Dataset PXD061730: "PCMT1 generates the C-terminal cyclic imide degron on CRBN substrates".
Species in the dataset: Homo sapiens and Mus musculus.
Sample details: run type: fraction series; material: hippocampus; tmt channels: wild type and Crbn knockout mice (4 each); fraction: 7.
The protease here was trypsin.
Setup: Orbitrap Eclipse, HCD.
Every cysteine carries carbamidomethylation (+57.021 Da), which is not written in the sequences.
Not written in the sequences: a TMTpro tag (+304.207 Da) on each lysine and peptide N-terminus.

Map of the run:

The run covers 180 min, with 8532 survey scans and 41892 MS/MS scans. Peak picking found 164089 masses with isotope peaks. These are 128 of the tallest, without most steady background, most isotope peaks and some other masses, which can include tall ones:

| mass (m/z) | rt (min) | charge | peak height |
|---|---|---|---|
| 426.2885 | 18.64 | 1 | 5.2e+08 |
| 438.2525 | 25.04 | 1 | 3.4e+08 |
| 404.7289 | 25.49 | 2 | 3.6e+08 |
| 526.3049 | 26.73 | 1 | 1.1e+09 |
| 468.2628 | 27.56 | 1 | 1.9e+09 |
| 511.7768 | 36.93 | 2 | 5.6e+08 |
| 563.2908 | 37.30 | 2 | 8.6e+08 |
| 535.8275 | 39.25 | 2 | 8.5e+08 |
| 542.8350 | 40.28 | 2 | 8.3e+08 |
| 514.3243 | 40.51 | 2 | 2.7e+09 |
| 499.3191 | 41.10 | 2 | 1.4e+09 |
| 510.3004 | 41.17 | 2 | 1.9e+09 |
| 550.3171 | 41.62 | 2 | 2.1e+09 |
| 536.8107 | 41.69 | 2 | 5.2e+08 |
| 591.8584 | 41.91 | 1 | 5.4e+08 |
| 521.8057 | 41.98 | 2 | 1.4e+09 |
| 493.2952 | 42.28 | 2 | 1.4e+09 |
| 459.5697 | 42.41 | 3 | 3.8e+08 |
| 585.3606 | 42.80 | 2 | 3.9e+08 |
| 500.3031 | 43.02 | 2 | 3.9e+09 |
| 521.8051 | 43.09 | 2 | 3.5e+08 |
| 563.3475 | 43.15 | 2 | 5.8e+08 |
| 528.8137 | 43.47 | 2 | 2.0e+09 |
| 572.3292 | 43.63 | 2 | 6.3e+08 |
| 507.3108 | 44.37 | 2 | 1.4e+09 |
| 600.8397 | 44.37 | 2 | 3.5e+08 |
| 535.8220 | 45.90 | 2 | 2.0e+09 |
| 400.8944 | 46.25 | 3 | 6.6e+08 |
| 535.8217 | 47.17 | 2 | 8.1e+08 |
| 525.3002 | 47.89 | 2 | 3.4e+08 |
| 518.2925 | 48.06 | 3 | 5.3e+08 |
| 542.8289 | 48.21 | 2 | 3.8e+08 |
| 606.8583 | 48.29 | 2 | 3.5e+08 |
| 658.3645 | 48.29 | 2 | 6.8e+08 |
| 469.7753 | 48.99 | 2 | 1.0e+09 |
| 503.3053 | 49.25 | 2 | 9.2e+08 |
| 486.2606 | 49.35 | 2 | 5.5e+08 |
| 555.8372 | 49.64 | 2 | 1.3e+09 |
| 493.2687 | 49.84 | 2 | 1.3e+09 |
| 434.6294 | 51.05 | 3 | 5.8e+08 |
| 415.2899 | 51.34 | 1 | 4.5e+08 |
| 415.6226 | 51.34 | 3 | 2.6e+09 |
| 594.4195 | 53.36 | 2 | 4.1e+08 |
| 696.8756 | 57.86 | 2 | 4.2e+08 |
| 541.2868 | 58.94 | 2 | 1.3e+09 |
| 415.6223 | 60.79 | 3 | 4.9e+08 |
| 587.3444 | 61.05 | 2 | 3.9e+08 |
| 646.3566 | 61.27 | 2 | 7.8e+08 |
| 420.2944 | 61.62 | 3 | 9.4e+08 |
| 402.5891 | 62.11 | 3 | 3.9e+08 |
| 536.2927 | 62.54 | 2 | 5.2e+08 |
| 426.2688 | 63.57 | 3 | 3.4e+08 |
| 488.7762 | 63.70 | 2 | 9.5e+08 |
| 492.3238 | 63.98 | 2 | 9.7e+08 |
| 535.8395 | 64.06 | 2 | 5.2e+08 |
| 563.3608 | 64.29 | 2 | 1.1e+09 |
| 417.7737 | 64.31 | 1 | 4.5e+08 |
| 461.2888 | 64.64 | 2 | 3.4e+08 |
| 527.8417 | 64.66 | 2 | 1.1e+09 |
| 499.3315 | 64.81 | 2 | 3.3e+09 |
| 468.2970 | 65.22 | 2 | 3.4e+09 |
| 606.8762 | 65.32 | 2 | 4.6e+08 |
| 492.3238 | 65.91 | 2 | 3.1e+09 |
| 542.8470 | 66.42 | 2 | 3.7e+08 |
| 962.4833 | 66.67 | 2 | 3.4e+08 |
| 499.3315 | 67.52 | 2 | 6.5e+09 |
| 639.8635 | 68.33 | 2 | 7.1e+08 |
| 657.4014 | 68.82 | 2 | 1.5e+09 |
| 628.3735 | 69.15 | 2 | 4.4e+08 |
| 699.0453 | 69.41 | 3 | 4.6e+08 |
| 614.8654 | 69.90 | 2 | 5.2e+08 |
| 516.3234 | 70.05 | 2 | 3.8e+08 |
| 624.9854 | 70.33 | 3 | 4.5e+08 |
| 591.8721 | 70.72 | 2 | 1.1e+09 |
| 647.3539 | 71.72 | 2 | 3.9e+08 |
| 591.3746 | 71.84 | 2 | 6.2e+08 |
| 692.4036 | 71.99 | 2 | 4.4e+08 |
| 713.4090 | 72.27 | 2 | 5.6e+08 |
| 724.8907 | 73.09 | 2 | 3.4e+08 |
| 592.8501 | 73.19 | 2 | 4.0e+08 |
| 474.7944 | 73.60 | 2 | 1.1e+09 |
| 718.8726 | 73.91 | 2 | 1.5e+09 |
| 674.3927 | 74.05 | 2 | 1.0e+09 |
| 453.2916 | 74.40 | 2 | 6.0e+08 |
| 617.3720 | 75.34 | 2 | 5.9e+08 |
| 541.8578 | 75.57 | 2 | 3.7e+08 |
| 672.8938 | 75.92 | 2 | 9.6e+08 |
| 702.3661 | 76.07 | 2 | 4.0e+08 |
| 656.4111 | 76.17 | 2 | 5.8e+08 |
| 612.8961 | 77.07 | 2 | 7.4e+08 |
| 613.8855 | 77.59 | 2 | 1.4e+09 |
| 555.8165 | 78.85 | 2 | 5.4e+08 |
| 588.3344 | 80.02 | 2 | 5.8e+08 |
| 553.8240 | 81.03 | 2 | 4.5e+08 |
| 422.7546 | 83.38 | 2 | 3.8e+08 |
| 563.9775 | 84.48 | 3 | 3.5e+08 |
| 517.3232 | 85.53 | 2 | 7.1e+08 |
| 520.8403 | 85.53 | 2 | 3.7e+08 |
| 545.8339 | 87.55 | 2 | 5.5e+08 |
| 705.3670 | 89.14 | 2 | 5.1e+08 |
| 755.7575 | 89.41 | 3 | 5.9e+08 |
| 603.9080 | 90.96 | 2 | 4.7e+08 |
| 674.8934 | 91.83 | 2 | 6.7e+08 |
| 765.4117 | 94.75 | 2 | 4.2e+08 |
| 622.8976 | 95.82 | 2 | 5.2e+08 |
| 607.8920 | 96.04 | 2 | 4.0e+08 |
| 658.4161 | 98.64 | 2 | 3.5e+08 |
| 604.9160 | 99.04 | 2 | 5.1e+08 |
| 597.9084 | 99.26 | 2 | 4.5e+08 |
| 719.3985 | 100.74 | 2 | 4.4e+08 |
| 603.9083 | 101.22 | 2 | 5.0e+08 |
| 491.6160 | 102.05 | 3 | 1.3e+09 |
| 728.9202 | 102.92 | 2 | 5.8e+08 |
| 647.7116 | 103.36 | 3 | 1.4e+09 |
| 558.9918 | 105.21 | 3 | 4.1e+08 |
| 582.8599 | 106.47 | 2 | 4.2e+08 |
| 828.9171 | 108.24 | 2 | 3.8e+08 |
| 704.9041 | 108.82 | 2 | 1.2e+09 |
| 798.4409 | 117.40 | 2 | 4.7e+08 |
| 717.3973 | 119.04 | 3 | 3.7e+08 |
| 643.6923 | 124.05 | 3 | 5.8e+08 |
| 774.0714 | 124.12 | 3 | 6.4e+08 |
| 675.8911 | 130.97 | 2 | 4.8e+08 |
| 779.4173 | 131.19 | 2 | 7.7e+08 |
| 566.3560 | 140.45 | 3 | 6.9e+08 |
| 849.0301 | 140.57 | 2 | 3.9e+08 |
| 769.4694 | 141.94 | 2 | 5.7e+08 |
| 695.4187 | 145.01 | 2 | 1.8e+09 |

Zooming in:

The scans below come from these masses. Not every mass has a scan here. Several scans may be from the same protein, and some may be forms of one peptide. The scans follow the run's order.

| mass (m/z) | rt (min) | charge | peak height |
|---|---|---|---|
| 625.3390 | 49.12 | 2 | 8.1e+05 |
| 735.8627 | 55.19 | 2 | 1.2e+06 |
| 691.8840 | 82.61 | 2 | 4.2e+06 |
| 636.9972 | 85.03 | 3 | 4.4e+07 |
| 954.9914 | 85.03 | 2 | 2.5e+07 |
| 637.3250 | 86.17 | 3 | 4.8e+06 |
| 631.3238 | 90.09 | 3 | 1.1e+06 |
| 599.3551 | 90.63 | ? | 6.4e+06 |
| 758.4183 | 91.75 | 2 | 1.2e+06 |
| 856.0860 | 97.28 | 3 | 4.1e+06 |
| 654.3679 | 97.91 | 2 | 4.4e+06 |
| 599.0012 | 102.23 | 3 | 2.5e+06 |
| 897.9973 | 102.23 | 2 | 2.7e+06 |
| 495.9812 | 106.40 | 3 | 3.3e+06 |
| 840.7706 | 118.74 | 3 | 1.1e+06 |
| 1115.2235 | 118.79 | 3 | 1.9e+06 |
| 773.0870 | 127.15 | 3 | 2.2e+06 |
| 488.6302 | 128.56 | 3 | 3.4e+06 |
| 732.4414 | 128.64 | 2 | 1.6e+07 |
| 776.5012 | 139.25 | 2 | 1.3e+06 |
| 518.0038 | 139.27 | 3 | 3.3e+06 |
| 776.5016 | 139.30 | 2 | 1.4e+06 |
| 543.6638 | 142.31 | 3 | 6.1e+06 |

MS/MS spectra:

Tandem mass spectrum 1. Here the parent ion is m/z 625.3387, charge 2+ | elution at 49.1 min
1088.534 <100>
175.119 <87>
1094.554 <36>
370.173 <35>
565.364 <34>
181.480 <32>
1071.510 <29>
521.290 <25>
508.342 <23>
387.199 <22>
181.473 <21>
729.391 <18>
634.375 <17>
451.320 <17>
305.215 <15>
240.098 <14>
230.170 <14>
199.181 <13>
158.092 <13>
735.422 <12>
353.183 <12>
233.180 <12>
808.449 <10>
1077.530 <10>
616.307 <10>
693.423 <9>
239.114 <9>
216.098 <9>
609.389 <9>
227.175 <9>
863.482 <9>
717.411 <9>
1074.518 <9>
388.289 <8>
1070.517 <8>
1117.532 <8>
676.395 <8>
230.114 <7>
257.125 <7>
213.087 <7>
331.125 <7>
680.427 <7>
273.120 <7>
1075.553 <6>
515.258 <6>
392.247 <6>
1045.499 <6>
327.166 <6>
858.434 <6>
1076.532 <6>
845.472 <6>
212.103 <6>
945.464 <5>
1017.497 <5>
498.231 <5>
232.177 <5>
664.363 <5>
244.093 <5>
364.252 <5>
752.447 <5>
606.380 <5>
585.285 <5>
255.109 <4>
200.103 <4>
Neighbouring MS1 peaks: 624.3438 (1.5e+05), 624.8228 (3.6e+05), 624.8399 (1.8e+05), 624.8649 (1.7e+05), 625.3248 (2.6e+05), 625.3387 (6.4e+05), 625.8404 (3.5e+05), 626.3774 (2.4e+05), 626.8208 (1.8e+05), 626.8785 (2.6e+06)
Assignments:
  158.092 y1-NH3
  175.119 y1
  273.120 y2-NH3
  305.215 tag ion
  327.166 TQP internal
  364.252 a1
  370.173 y3-NH3
  387.199 y3
  392.247 b1
  498.231 y4-NH3
  515.258 y4
  521.290 b2
  606.380 a3
  616.307 y5
  634.375 b3
  717.411 b4-H2O
  729.391 y6
  735.422 b4
  845.472 b5-H2O
  858.434 y7
  863.482 b5
  1075.553 b7
Best candidate: SEITQPDR (almost certain, 99%)
From: Tau-tubulin kinase 2 (Ttbk2, Q3UVR3)

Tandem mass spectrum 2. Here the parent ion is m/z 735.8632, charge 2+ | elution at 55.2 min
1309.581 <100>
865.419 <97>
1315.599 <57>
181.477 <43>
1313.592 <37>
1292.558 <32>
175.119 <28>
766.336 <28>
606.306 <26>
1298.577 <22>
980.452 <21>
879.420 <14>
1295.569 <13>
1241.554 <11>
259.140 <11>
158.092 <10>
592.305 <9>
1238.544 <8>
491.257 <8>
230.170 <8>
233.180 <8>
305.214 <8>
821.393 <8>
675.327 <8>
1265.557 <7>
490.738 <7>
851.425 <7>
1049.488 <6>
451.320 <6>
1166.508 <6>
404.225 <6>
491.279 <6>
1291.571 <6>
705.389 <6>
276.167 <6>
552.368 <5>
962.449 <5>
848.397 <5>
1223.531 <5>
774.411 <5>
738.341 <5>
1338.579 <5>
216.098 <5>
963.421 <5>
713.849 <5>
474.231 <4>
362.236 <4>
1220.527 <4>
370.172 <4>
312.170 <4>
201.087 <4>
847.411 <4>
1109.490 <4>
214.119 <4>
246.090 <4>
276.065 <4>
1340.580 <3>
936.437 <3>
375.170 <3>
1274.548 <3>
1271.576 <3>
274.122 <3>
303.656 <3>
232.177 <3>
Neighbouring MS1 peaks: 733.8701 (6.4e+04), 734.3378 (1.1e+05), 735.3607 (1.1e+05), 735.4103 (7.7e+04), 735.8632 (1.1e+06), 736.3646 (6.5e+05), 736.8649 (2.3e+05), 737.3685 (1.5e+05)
Assignments:
  158.092 y1-NH3
  175.119 y1
  259.140 y2-NH3
  276.167 y2
  305.214 tag ion
  362.236 b1
  375.170 CLT internal
  404.225 y3
  474.231 y4-NH3
  491.257 y4
  491.279 b2
  592.305 y5
  606.306 b3
  705.389 y6
  738.341 a4
  766.336 b4
  847.411 y7-H2O
  848.397 y7-NH3
  851.425 a5
  865.419 y7
  879.420 b5
  962.449 b6-H2O
  963.421 y8-NH3
  1049.488 b7-H2O
  1109.490 y9
Best candidate: GEDCLTSQTR (almost certain, 99%)
From: DnaJ homolog subfamily C member 10 (Dnajc10, Q9DC23)

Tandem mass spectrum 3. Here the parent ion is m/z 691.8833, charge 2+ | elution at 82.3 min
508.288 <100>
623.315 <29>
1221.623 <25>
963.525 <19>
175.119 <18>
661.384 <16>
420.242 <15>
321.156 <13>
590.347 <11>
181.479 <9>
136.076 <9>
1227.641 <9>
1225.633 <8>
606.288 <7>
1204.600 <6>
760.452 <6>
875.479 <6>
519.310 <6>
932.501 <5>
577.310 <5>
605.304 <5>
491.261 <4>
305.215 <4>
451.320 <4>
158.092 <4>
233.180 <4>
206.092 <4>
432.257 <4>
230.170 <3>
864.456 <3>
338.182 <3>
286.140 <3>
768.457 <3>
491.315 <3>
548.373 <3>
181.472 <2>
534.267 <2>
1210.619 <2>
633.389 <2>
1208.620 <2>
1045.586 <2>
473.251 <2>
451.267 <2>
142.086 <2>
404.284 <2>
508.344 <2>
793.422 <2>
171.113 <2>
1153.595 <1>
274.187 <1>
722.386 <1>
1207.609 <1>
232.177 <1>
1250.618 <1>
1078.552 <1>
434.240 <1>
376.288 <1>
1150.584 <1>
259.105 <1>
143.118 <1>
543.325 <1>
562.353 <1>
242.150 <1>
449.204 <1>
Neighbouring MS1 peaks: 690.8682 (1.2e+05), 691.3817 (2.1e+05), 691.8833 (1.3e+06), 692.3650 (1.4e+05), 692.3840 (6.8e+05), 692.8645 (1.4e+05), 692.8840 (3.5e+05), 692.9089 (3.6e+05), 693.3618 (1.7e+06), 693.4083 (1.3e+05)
Assignments:
  136.076 Y immonium
  143.118 VA-CO internal
  158.092 y1-NH3
  171.113 VA internal
  175.119 y1
  242.150 VAA internal
  286.140 AVN[+0.9840] internal
  305.215 tag ion
  321.156 y2-NH3
  338.182 y2
  420.242 b1
  434.240 y3-NH3
  449.204 N[+0.9840]GLY internal
  451.267 y3
  491.261 y4-NH3
  491.315 a2
  508.288 y4
  519.310 b2
  562.353 a3
  590.347 b3
  606.288 y5-NH3
  623.315 y5
  633.389 a4
  661.384 b4
  722.386 y6
  760.452 b5
  793.422 y7
  864.456 y8
  875.479 b6
  932.501 b7
  963.525 y9
  1045.586 b8
Best candidate: DVAAVN[+0.9840]GLYR (almost certain, 99%)
From: ER membrane protein complex subunit 10 (Emc10, Q3TAS6)

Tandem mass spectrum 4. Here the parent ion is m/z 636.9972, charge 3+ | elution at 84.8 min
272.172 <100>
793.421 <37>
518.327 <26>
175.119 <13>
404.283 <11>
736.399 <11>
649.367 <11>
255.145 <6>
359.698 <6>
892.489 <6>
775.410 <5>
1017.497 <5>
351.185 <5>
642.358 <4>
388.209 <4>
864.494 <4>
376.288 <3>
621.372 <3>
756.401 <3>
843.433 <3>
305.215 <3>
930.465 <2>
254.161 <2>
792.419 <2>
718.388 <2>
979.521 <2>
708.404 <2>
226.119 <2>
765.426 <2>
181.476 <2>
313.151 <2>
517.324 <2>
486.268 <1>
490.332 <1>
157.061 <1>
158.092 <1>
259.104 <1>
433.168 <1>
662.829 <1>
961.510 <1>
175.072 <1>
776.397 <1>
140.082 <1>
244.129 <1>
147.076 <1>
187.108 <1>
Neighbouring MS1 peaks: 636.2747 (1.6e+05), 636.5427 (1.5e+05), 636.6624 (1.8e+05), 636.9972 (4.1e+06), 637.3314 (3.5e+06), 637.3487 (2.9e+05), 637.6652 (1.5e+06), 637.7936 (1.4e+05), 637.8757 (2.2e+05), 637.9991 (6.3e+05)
Assignments:
  147.076 SS-CO internal
  157.061 SS-H2O internal
  158.092 y1-NH3
  175.072 SS internal
  175.119 y1
  187.108 VS internal
  226.119 SGV-H2O internal
  244.129 SGV internal
  254.161 y2-H2O
  255.145 y2-NH3
  259.104 SNG internal
  272.172 y2
  305.215 tag ion
  376.288 a1
  404.283 b1
  486.268 y4
  490.332 a2
  518.327 b2
  621.372 a3
  642.358 y6
  649.367 b3
  708.404 a4
  718.388 b4-H2O
  736.399 b4
  756.401 y7
  765.426 a5
  775.410 b5-H2O
  776.397 b5-NH3
  793.421 b5
  843.433 y8
  864.494 a6
  892.489 b6
  930.465 y9
  961.510 b7-H2O
  979.521 b7
  1017.497 y10
Best candidate: VNMSGVSSSNGVVDPR (almost certain, 99%)
From: Ubiquitin-conjugating enzyme E2 variant 1 (Ube2v1, Q9CZY3)

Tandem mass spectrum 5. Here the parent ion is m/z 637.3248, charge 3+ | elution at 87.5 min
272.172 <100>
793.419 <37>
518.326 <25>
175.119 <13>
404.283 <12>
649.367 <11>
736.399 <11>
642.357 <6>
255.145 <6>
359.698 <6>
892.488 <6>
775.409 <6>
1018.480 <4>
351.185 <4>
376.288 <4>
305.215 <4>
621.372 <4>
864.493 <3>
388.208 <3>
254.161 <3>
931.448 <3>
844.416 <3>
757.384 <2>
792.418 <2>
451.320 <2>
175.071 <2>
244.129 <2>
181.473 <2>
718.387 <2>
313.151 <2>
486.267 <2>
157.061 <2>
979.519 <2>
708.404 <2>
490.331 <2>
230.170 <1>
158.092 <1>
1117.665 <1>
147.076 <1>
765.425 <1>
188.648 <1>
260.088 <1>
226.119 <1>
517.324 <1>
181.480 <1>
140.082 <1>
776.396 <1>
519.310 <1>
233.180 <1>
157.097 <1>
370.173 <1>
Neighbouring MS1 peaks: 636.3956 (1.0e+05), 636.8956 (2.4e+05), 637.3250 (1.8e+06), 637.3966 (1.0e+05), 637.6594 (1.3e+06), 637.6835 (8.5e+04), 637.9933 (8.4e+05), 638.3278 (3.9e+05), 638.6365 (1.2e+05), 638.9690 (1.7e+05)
Relative to scan 4, the neutral mass is about 0.98 Da heavier. The peaks in common include scan 4's b4, b5, b6, b7, y1, y2, y4 and y6. Moved by the same mass: that scan's y7 to 757.384, y8 to 844.416, y9 to 931.448, y10 to 1018.480.
Assignments:
  147.076 SS-CO internal
  157.061 SS-H2O internal
  157.097 GV internal
  158.092 y1-NH3
  175.071 SS internal
  175.119 y1
  226.119 SGV-H2O internal
  244.129 SGV internal
  254.161 y2-H2O
  255.145 y2-NH3
  260.088 SN[+0.9840]G internal
  272.172 y2
  305.215 tag ion
  370.173 y3-NH3
  376.288 a1
  404.283 b1
  486.267 y4
  490.331 a2
  518.326 b2
  621.372 a3
  642.357 y6
  649.367 b3
  708.404 a4
  718.387 b4-H2O
  736.399 b4
  757.384 y7
  765.425 a5
  775.409 b5-H2O
  776.396 b5-NH3
  793.419 b5
  844.416 y8
  864.493 a6
  892.488 b6
  931.448 y9
  979.519 b7
  1018.480 y10
Best candidate: VNMSGVSSSN[+0.9840]GVVDPR (almost certain, 99%)
From: Ubiquitin-conjugating enzyme E2 variant 1 (Ube2v1, Q9CZY3)

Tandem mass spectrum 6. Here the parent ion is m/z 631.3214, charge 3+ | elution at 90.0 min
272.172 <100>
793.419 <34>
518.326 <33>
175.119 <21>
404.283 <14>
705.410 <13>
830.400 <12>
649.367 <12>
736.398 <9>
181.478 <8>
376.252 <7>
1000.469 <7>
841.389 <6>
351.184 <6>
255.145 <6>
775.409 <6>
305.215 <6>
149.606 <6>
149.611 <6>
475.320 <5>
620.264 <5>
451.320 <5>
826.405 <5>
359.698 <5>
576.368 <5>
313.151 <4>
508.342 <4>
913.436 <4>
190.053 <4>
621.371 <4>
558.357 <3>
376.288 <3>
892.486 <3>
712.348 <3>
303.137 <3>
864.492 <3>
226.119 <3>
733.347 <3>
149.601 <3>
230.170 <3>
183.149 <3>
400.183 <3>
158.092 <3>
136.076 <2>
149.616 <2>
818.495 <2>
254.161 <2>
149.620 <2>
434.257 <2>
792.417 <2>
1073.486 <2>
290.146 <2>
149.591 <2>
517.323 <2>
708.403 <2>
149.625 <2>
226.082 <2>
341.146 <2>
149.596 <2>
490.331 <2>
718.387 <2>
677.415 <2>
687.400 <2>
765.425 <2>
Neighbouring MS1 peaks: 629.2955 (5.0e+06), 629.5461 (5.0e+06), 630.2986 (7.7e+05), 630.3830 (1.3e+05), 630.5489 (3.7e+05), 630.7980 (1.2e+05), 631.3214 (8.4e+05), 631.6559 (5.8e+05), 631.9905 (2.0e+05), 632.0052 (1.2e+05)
Compared with scan 4, this peptide measures about 17.03 Da lighter. The peaks in common include scan 4's b1, b2, b3, b4, b5, b6, y1 and y2. Shifted by that mass: that scan's y8 to 826.405, y9 to 913.436, y10 to 1000.469.
Assignments:
  158.092 y1-NH3
  175.119 y1
  254.161 y2-H2O
  255.145 y2-NH3
  272.172 y2
  305.215 tag ion
  341.146 SN[-17.0265]GV internal
  376.288 a1
  404.283 b1
  490.331 a2
  518.326 b2
  621.371 a3
  649.367 b3
  708.403 a4
  718.387 b4-H2O
  736.398 b4
  765.425 a5
  775.409 b5-H2O
  793.419 b5
  826.405 y8
  864.492 a6
  892.486 b6
  913.436 y9
  1000.469 y10
Best candidate: VNMSGVSSSN[-17.0265]GVVDPR (more likely than not, 65%)
From: Ubiquitin-conjugating enzyme E2 variant 1 (Ube2v1, Q9CZY3), if the peptide is right

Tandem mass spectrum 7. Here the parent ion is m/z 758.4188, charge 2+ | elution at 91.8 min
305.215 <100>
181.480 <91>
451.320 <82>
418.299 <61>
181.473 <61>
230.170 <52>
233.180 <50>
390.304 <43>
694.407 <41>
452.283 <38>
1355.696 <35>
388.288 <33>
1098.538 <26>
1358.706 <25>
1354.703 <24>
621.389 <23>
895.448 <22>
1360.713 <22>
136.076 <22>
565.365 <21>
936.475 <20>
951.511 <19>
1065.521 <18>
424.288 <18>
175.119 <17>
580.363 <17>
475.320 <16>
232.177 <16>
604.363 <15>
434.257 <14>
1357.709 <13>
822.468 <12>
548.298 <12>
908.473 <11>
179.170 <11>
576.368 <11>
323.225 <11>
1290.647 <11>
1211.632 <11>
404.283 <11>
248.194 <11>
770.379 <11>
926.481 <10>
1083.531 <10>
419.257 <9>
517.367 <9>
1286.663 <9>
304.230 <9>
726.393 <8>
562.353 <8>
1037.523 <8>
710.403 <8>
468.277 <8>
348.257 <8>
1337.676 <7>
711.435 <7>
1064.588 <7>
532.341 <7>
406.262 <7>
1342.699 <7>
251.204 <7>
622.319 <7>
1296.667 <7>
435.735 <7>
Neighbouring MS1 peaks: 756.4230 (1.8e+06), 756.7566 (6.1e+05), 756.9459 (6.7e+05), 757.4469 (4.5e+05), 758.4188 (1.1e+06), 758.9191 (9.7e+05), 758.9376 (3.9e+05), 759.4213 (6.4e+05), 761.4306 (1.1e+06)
Assignments:
  305.215 tag ion
  390.304 a1
  418.299 b1
  451.320 y1
  475.320 b2
  562.353 y2-H2O
  576.368 a3
  580.363 y2
  604.363 b3
  694.407 y3
  895.448 y4-NH3
  936.475 b5
  1037.523 a6
  1065.521 b6
  1098.538 y6
Best candidate: LGEW[+31.9898]NEK (highly likely, 90%)
From: Tumor protein D54 (Tpd52l2, Q9CYZ2)

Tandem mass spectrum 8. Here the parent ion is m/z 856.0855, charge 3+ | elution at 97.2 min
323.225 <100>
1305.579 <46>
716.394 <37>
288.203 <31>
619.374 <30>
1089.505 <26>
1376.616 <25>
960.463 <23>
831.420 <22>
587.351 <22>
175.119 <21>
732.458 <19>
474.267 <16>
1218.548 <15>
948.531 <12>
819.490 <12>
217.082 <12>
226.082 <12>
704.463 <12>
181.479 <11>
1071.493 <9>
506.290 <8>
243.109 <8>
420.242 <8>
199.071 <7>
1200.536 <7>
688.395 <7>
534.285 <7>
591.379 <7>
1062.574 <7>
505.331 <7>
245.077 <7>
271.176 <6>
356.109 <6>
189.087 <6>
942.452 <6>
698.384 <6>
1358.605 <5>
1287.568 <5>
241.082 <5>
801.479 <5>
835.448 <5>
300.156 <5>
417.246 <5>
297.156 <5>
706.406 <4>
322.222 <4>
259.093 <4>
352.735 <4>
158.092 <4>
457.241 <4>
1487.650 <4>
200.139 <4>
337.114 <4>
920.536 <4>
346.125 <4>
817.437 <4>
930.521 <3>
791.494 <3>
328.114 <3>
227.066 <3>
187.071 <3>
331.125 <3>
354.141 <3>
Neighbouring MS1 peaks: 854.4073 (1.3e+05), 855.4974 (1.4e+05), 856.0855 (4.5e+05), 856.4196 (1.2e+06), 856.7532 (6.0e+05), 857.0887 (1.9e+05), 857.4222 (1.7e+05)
Assignments:
  158.092 y1-NH3
  175.119 y1
  187.071 GE internal
  189.087 SE-CO internal
  199.071 SE-H2O internal
  217.082 SE internal
  227.066 ED-H2O internal
  241.082 EE-H2O internal
  243.109 NQ internal
  245.077 ED internal
  259.093 EE internal
  271.176 y2-NH3
  288.203 y2
  300.156 ELG internal
  328.114 SEE-H2O internal
  331.125 SEN internal
  346.125 SEE internal
  417.246 y3
  457.241 y4-NH3
  474.267 y4
  505.331 b2
  587.351 y5
  591.379 a3
  619.374 b3
  698.384 y6-H2O
  704.463 a4
  716.394 y6
  732.458 b4
  791.494 a5
  801.479 b5-H2O
  819.490 b5
  831.420 y7
  920.536 a6
  930.521 b6-H2O
  942.452 y8-H2O
  948.531 b6
  960.463 y8
  1062.574 b7
  1071.493 y9-H2O
  1089.505 y9
  1200.536 y10-H2O
  1218.548 y10
  1287.568 y11-H2O
  1305.579 y11
  1358.605 y12-H2O
  1376.616 y12
  1487.650 y13-NH3
Best candidate: ISNLSENQASEEEDELGELR (almost certain, 99%)
From: Protein phosphatase 1 regulatory subunit 1B (Ppp1r1b, Q60829)

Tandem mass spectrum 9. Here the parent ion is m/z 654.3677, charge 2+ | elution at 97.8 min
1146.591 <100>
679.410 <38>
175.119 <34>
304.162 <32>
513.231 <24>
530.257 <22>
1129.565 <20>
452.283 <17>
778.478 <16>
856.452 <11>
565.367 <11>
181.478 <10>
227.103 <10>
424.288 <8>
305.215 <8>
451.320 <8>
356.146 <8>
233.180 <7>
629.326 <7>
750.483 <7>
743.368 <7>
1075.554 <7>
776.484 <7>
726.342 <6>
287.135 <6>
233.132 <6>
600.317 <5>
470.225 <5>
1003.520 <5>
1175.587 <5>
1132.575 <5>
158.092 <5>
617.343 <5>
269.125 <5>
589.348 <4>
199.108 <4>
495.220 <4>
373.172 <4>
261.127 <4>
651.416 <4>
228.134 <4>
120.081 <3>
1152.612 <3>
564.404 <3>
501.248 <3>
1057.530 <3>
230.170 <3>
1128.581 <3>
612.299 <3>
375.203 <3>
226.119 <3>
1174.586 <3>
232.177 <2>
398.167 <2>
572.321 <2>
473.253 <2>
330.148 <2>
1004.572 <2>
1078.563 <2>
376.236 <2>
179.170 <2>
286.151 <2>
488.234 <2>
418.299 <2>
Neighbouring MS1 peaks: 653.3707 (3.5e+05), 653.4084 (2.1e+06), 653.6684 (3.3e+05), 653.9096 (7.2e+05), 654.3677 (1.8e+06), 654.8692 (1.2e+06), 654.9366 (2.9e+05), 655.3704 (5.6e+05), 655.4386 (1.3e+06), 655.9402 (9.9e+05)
Assignments:
  120.081 F immonium
  158.092 y1-NH3
  175.119 y1
  199.108 PE-CO internal
  227.103 PE internal
  228.134 LN internal
  286.151 y2-H2O
  287.135 y2-NH3
  304.162 y2
  305.215 tag ion
  356.146 PEE internal
  424.288 a1
  452.283 b1
  513.231 y4-NH3
  530.257 y4
  565.367 b2
  612.299 y5-NH3
  629.326 y5
  651.416 a3
  679.410 b3
  726.342 y6-NH3
  743.368 y6
  750.483 a4
  778.478 b4
  856.452 y7
  1004.572 b6
Best candidate: FLNVPEER (almost certain, 99%)
From: Protein unc-13 homolog C (Unc13c, Q8K0T7)

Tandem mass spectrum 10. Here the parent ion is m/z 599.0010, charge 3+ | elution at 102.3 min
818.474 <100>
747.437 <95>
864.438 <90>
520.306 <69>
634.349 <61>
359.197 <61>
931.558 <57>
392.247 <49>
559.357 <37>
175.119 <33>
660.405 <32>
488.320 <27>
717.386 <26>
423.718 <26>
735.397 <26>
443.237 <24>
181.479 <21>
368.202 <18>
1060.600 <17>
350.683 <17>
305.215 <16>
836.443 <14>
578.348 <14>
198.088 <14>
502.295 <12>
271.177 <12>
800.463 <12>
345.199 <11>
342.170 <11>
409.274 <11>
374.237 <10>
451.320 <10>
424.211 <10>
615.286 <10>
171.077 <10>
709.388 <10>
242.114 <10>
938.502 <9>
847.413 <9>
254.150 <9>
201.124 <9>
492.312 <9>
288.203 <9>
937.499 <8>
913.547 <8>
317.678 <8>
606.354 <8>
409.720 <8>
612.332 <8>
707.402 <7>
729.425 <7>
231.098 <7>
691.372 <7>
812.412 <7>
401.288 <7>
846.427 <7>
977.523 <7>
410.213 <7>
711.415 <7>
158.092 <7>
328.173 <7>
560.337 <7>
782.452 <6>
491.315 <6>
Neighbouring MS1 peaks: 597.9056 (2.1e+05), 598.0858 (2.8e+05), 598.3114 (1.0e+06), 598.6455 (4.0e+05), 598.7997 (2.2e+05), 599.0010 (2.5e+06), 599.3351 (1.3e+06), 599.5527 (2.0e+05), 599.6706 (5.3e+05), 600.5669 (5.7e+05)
Assignments:
  158.092 y1-NH3
  175.119 y1
  201.124 SL internal
  231.098 TE internal
  271.177 y2-NH3
  288.203 y2
  305.215 tag ion
  392.247 b1
  401.288 y3
  488.320 y4
  492.312 a2
  502.295 b2-H2O
  520.306 b2
  559.357 y5
  606.354 a3
  634.349 b3
  660.405 y6
  707.402 a4
  717.386 b4-H2O
  729.425 y7-H2O
  735.397 b4
  747.437 y7
  800.463 y8-H2O
  818.474 y8
  836.443 a5
  846.427 b5-H2O
  847.413 b5-NH3
  864.438 b5
  913.547 y9-H2O
  931.558 y9
  977.523 b6
  1060.600 y10
Best candidate: SQNTELASTASLLR (almost certain, 99%)
From: Transcription factor JunD (Jund, P15066)

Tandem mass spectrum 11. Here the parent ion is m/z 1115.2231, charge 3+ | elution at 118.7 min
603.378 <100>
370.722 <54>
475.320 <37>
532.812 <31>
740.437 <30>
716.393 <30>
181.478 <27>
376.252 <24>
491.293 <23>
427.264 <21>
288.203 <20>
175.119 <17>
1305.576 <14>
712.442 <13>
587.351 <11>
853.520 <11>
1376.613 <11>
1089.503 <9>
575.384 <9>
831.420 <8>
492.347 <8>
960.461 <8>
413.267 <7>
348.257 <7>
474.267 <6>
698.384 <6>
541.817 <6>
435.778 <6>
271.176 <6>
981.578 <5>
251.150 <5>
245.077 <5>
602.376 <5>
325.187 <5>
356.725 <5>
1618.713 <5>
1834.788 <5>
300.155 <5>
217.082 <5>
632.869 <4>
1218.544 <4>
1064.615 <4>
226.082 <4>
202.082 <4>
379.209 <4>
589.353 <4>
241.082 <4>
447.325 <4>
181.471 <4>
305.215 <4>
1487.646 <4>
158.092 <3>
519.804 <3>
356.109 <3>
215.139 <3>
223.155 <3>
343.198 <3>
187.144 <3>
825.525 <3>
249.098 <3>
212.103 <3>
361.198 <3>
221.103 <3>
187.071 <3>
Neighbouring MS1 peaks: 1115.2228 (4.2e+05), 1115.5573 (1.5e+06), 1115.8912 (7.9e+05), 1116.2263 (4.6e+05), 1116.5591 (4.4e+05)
Compared with scan 8, the neutral mass is about 777.41 Da heavier. Recurring here: scan 8's y5, y6, y7, y8, y9, y10, y11 and y12.
Assignments:
  158.092 y1-NH3
  175.119 y1
  187.071 GE internal
  187.144 TI-CO internal
  202.082 SN internal
  215.139 TI internal
  217.082 SE internal
  223.155 HL-CO internal
  245.077 ED internal
  251.150 HL internal
  271.176 y2-NH3
  288.203 y2
  300.155 ELG internal
  305.215 tag ion
  325.187 LQT-H2O internal
  343.198 LQT internal
  348.257 a1
  370.722 b4++
  376.252 b1
  379.209 QHL internal
  427.264 b5++
  447.325 a2
  474.267 y4
  475.320 b2
  491.293 b6++
  532.812 b7-H2O++
  541.817 b7++
  575.384 a3
  587.351 y5
  589.353 b8-H2O++
  603.378 b3
  632.869 b9-H2O++
  698.384 y6-H2O
  712.442 a4
  716.393 y6
  740.437 b4
  825.525 a5
  831.420 y7
  853.520 b5
  960.461 y8
  981.578 b6
  1064.615 b7-H2O
  1089.503 y9
  1218.544 y10
  1305.576 y11
  1376.613 y12
  1487.646 y13-NH3
  1618.713 y14
  1834.788 y16
Best candidate: AVQHLQTISNLSENQASEEEDELGELR (almost certain, 99%)
From: Protein phosphatase 1 regulatory subunit 1B (Ppp1r1b, Q60829)

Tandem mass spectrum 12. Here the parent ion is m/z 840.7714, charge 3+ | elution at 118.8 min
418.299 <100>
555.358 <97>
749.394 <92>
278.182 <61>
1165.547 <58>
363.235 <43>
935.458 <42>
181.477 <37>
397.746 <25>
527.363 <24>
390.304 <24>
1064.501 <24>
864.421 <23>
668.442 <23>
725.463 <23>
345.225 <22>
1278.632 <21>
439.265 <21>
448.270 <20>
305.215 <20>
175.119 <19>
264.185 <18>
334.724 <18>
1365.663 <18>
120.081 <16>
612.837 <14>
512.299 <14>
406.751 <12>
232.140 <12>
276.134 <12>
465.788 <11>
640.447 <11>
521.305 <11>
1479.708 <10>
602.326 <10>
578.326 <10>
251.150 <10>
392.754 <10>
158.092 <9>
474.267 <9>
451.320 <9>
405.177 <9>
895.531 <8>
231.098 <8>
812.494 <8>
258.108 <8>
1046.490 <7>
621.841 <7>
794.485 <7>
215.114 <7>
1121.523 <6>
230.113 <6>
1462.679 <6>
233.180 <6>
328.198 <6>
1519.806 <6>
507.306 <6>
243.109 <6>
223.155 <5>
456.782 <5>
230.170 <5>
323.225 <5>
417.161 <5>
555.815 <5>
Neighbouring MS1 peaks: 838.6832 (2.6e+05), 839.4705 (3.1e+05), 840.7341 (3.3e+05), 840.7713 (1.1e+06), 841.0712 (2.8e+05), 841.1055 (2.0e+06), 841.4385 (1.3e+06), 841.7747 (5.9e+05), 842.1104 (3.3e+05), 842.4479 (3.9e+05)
Assignments:
  120.081 F immonium
  158.092 y1-NH3
  175.119 y1
  215.114 y2-NH3
  223.155 HL-CO internal
  230.113 TQ internal
  231.098 TE internal
  232.140 y2
  243.109 QN internal
  251.150 HL internal
  258.108 QE internal
  276.134 FQ internal
  278.182 b2++
  305.215 tag ion
  328.198 y3-NH3
  334.724 b3++
  345.225 y3
  363.235 b4++
  390.304 a1
  397.746 b5-H2O++
  405.177 FQE internal
  406.751 b5++
  417.161 TEAD internal
  418.299 b1
  448.270 b6-H2O++
  474.267 y4
  512.299 b7-H2O++
  521.305 b7++
  527.363 a2
  555.358 b2
  578.326 b8++
  602.326 y5
  612.837 b9-H2O++
  621.841 b9++
  640.447 a3
  668.442 b3
  725.463 b4
  749.394 y6
  794.485 b5-H2O
  812.494 b5
  864.421 y7
  895.531 b6-H2O
  935.458 y8
  1046.490 y9-H2O
  1064.501 y9
  1165.547 y10
  1278.632 y11
  1365.663 y12
  1462.679 y13-NH3
  1479.708 y13
Best candidate: LHLGSTQNSLTEADFQELGR (almost certain, 99%)
From: Vacuolar protein sorting-associated protein 4B (Vps4b, P46467)

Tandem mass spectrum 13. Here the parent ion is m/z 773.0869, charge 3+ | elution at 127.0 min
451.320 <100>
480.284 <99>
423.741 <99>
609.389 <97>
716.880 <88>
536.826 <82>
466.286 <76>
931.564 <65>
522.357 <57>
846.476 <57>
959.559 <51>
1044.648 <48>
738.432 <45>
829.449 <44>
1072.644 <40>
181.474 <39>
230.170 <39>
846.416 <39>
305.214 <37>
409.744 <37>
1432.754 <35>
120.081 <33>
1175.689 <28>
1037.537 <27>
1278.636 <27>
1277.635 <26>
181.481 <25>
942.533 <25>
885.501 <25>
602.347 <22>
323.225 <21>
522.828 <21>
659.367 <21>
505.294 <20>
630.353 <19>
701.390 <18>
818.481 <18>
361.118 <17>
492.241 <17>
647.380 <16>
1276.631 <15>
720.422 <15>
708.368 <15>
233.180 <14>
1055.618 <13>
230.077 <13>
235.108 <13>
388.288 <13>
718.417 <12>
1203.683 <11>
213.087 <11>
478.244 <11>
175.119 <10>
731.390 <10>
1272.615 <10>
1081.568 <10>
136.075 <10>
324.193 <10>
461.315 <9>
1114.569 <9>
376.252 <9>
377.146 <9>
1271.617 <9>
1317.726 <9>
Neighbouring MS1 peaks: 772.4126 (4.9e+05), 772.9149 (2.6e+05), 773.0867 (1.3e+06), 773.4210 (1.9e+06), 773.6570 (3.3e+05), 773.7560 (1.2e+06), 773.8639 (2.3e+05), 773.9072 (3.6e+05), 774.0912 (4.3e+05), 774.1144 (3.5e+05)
Assignments:
  120.081 F immonium
  230.077 ND internal
  305.214 tag ion
  324.193 b3++
  361.118 MND internal
  377.146 NDF internal
  423.741 b5++
  451.320 y1
  461.315 b1
  480.284 b6++
  522.357 y2
  536.826 b7++
  602.347 b8++
  609.389 y3
  630.353 b3-NH3
  647.380 b3
  659.367 b9++
  701.390 b4-NH3
  708.368 b10-NH3++
  716.880 b10++
  718.417 b4
  720.422 y4-H2O
  738.432 y4
  818.481 a5
  829.449 b5-NH3
  846.416 b12-NH3++
  846.476 b5
  885.501 y5
  931.564 a6
  942.533 b6-NH3
  959.559 b6
  1044.648 a7
  1055.618 b7-NH3
  1072.644 b7
  1114.569 y7
  1175.689 a8
  1203.683 b8
  1317.726 b9
  1432.754 b10
Best candidate: RGEAQLLMNDFESAK (almost certain, 99%)
From: Peptidyl-prolyl cis-trans isomerase FKBP5 (Fkbp5, Q64378)

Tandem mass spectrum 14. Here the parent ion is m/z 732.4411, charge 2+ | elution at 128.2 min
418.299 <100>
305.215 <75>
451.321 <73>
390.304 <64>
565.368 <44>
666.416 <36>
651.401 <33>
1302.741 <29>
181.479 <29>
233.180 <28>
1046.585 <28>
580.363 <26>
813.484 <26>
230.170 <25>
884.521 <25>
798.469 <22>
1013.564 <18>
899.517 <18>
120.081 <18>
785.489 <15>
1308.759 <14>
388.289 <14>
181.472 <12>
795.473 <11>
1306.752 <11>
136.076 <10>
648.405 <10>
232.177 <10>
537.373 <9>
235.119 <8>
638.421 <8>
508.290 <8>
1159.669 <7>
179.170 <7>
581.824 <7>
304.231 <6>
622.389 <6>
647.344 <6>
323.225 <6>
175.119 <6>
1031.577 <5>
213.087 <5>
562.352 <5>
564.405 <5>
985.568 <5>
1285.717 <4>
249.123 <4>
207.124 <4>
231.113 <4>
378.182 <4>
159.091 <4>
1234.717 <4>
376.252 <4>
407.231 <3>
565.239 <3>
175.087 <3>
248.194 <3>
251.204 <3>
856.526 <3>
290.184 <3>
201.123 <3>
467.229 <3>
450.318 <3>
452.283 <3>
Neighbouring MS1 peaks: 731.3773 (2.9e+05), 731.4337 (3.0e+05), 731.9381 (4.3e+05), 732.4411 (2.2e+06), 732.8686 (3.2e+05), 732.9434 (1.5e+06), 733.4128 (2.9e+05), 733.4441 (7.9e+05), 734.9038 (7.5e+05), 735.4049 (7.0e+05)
Assignments:
  120.081 F immonium
  231.113 FT-H2O internal
  249.123 FT internal
  305.215 tag ion
  390.304 a1
  418.299 b1
  451.321 y1
  467.229 FTFA internal
  537.373 a2
  562.352 y2-H2O
  565.368 b2
  580.363 y2
  638.421 a3
  648.405 b3-H2O
  651.401 y3
  666.416 b3
  785.489 a4
  795.473 b4-H2O
  798.469 y4
  813.484 b4
  856.526 a5
  884.521 b5
  899.517 y5
  985.568 a6
  1013.564 b6
  1046.585 y6
Best candidate: IFTFAEK (almost certain, 99%)
From: Tyrosine--tRNA ligase, cytoplasmic (Yars1, Q91WQ3)

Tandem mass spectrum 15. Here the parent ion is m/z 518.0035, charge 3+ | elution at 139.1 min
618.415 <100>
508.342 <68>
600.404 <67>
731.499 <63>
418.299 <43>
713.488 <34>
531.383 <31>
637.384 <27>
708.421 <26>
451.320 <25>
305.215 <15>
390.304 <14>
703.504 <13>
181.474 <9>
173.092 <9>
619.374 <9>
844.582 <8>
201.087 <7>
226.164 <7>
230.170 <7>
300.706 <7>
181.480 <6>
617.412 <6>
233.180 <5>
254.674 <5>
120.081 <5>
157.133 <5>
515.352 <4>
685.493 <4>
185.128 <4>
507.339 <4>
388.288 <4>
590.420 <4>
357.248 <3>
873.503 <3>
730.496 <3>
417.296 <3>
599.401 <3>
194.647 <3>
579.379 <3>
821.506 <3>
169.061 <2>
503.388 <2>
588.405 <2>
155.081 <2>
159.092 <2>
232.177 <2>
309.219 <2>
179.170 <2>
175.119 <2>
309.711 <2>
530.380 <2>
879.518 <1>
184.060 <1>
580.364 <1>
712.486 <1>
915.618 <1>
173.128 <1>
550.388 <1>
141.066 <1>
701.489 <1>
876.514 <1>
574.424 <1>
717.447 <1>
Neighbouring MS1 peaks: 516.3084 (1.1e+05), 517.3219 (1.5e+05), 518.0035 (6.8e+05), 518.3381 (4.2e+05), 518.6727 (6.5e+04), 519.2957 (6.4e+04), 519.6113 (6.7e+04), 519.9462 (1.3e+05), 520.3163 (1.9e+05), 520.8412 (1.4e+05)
Assignments:
  157.133 IA-CO internal
  173.092 AE-CO internal
  185.128 IA internal
  201.087 AE internal
  226.164 y1++
  254.674 y2++
  305.215 tag ion
  390.304 a1
  418.299 b1
  451.320 y1
  503.388 a2
  508.342 y2
  531.383 b2
  590.420 a3
  600.404 b3-H2O
  618.415 b3
  619.374 y3-H2O
  637.384 y3
  703.504 a4
  708.421 y4
  713.488 b4-H2O
  731.499 b4
  821.506 y5
  844.582 b5
  915.618 b6
Best candidate: IISIIAEGK (almost certain, 99%)
From: Ran-binding protein 6 (Ranbp6, Q8BIV3)

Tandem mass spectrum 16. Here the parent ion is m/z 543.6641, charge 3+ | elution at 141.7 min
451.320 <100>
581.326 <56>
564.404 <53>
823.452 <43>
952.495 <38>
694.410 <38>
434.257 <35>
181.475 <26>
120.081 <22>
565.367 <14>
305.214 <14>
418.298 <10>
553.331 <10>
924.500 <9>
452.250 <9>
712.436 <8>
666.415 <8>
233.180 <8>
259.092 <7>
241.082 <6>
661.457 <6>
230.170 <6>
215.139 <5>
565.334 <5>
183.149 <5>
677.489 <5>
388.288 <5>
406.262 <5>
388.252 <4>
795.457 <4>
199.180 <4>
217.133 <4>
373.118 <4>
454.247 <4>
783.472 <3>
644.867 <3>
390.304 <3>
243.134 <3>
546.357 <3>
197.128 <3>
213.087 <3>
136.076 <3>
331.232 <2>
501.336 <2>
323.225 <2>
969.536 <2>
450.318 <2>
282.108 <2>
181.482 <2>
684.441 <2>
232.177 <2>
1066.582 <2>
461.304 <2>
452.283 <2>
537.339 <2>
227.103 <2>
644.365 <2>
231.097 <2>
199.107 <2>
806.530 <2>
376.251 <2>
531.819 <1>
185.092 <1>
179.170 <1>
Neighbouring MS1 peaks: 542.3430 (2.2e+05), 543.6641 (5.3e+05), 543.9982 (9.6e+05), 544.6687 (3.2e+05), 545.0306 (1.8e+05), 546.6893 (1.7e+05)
Assignments:
  120.081 F immonium
  215.139 LE-CO internal
  231.097 EE-CO internal
  241.082 EE-H2O internal
  243.134 LE internal
  259.092 EE internal
  305.214 tag ion
  406.262 a1
  434.257 b1
  451.320 y1
  553.331 a2
  564.404 y2
  581.326 b2
  666.415 a3
  677.489 y3
  694.410 b3
  795.457 a4
  806.530 y4
  823.452 b4
  924.500 a5
  952.495 b5
Best candidate: EFLEEIIK (about even, 45%); else EFLEELLK (about even, 45%)
I/L variants: identical fragment masses.
From: Ubiquitin-protein ligase E3B (Ube3b, Q9ES34) (or a close relative)

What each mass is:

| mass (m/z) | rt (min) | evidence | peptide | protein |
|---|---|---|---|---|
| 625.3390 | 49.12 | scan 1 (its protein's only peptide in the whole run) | SEITQPDR | Ttbk2 (rests on one peptide) |
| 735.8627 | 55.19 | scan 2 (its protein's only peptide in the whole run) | GEDCLTSQTR | Dnajc10 (rests on one peptide) |
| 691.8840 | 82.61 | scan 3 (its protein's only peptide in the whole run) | DVAAVN[+0.9840]GLYR | Emc10 (rests on one peptide) |
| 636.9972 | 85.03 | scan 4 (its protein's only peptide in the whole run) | VNMSGVSSSNGVVDPR | Ube2v1 (rests on one peptide) |
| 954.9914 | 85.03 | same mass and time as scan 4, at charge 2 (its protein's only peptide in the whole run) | VNMSGVSSSNGVVDPR | Ube2v1 (rests on one peptide) |
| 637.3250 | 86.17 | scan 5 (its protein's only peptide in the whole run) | VNMSGVSSSN[+0.9840]GVVDPR | Ube2v1 (rests on one peptide) |
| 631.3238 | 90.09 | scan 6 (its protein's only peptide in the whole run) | VNMSGVSSSN[-17.0265]GVVDPR (uncertain) | Ube2v1, if the peptide is right (rests on one peptide) |
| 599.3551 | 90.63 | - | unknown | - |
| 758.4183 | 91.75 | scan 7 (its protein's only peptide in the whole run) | LGEW[+31.9898]NEK | Tpd52l2 (rests on one peptide) |
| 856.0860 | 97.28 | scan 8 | ISNLSENQASEEEDELGELR | Ppp1r1b |
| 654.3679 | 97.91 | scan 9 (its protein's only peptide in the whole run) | FLNVPEER | Unc13c (rests on one peptide) |
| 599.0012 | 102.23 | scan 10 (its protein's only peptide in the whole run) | SQNTELASTASLLR | Jund (rests on one peptide) |
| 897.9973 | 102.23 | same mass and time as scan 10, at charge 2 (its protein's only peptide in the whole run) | SQNTELASTASLLR | Jund (rests on one peptide) |
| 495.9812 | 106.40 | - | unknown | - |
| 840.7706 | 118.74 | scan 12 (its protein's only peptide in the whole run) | LHLGSTQNSLTEADFQELGR | Vps4b (rests on one peptide) |
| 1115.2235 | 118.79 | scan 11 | AVQHLQTISNLSENQASEEEDELGELR | Ppp1r1b |
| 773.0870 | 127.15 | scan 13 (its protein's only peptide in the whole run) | RGEAQLLMNDFESAK | Fkbp5 (rests on one peptide) |
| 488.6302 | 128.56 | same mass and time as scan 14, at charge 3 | IFTFAEK | Yars1 |
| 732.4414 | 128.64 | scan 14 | IFTFAEK | Yars1 |
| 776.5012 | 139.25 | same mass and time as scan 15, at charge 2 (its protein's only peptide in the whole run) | IISIIAEGK | Ranbp6 (rests on one peptide) |
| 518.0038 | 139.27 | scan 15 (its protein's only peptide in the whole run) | IISIIAEGK | Ranbp6 (rests on one peptide) |
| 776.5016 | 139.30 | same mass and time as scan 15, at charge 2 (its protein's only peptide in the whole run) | IISIIAEGK | Ranbp6 (rests on one peptide) |
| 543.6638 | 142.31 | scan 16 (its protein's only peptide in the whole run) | EFLEEIIK (I or L uncertain) | Ube3b (or a close relative) (rests on one peptide) |

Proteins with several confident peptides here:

- Scans 8 and 11: 2 peptides of Protein phosphatase 1 regulatory subunit 1B (Ppp1r1b, Q60829). These scans cover residues 81-107 of its 194 residues.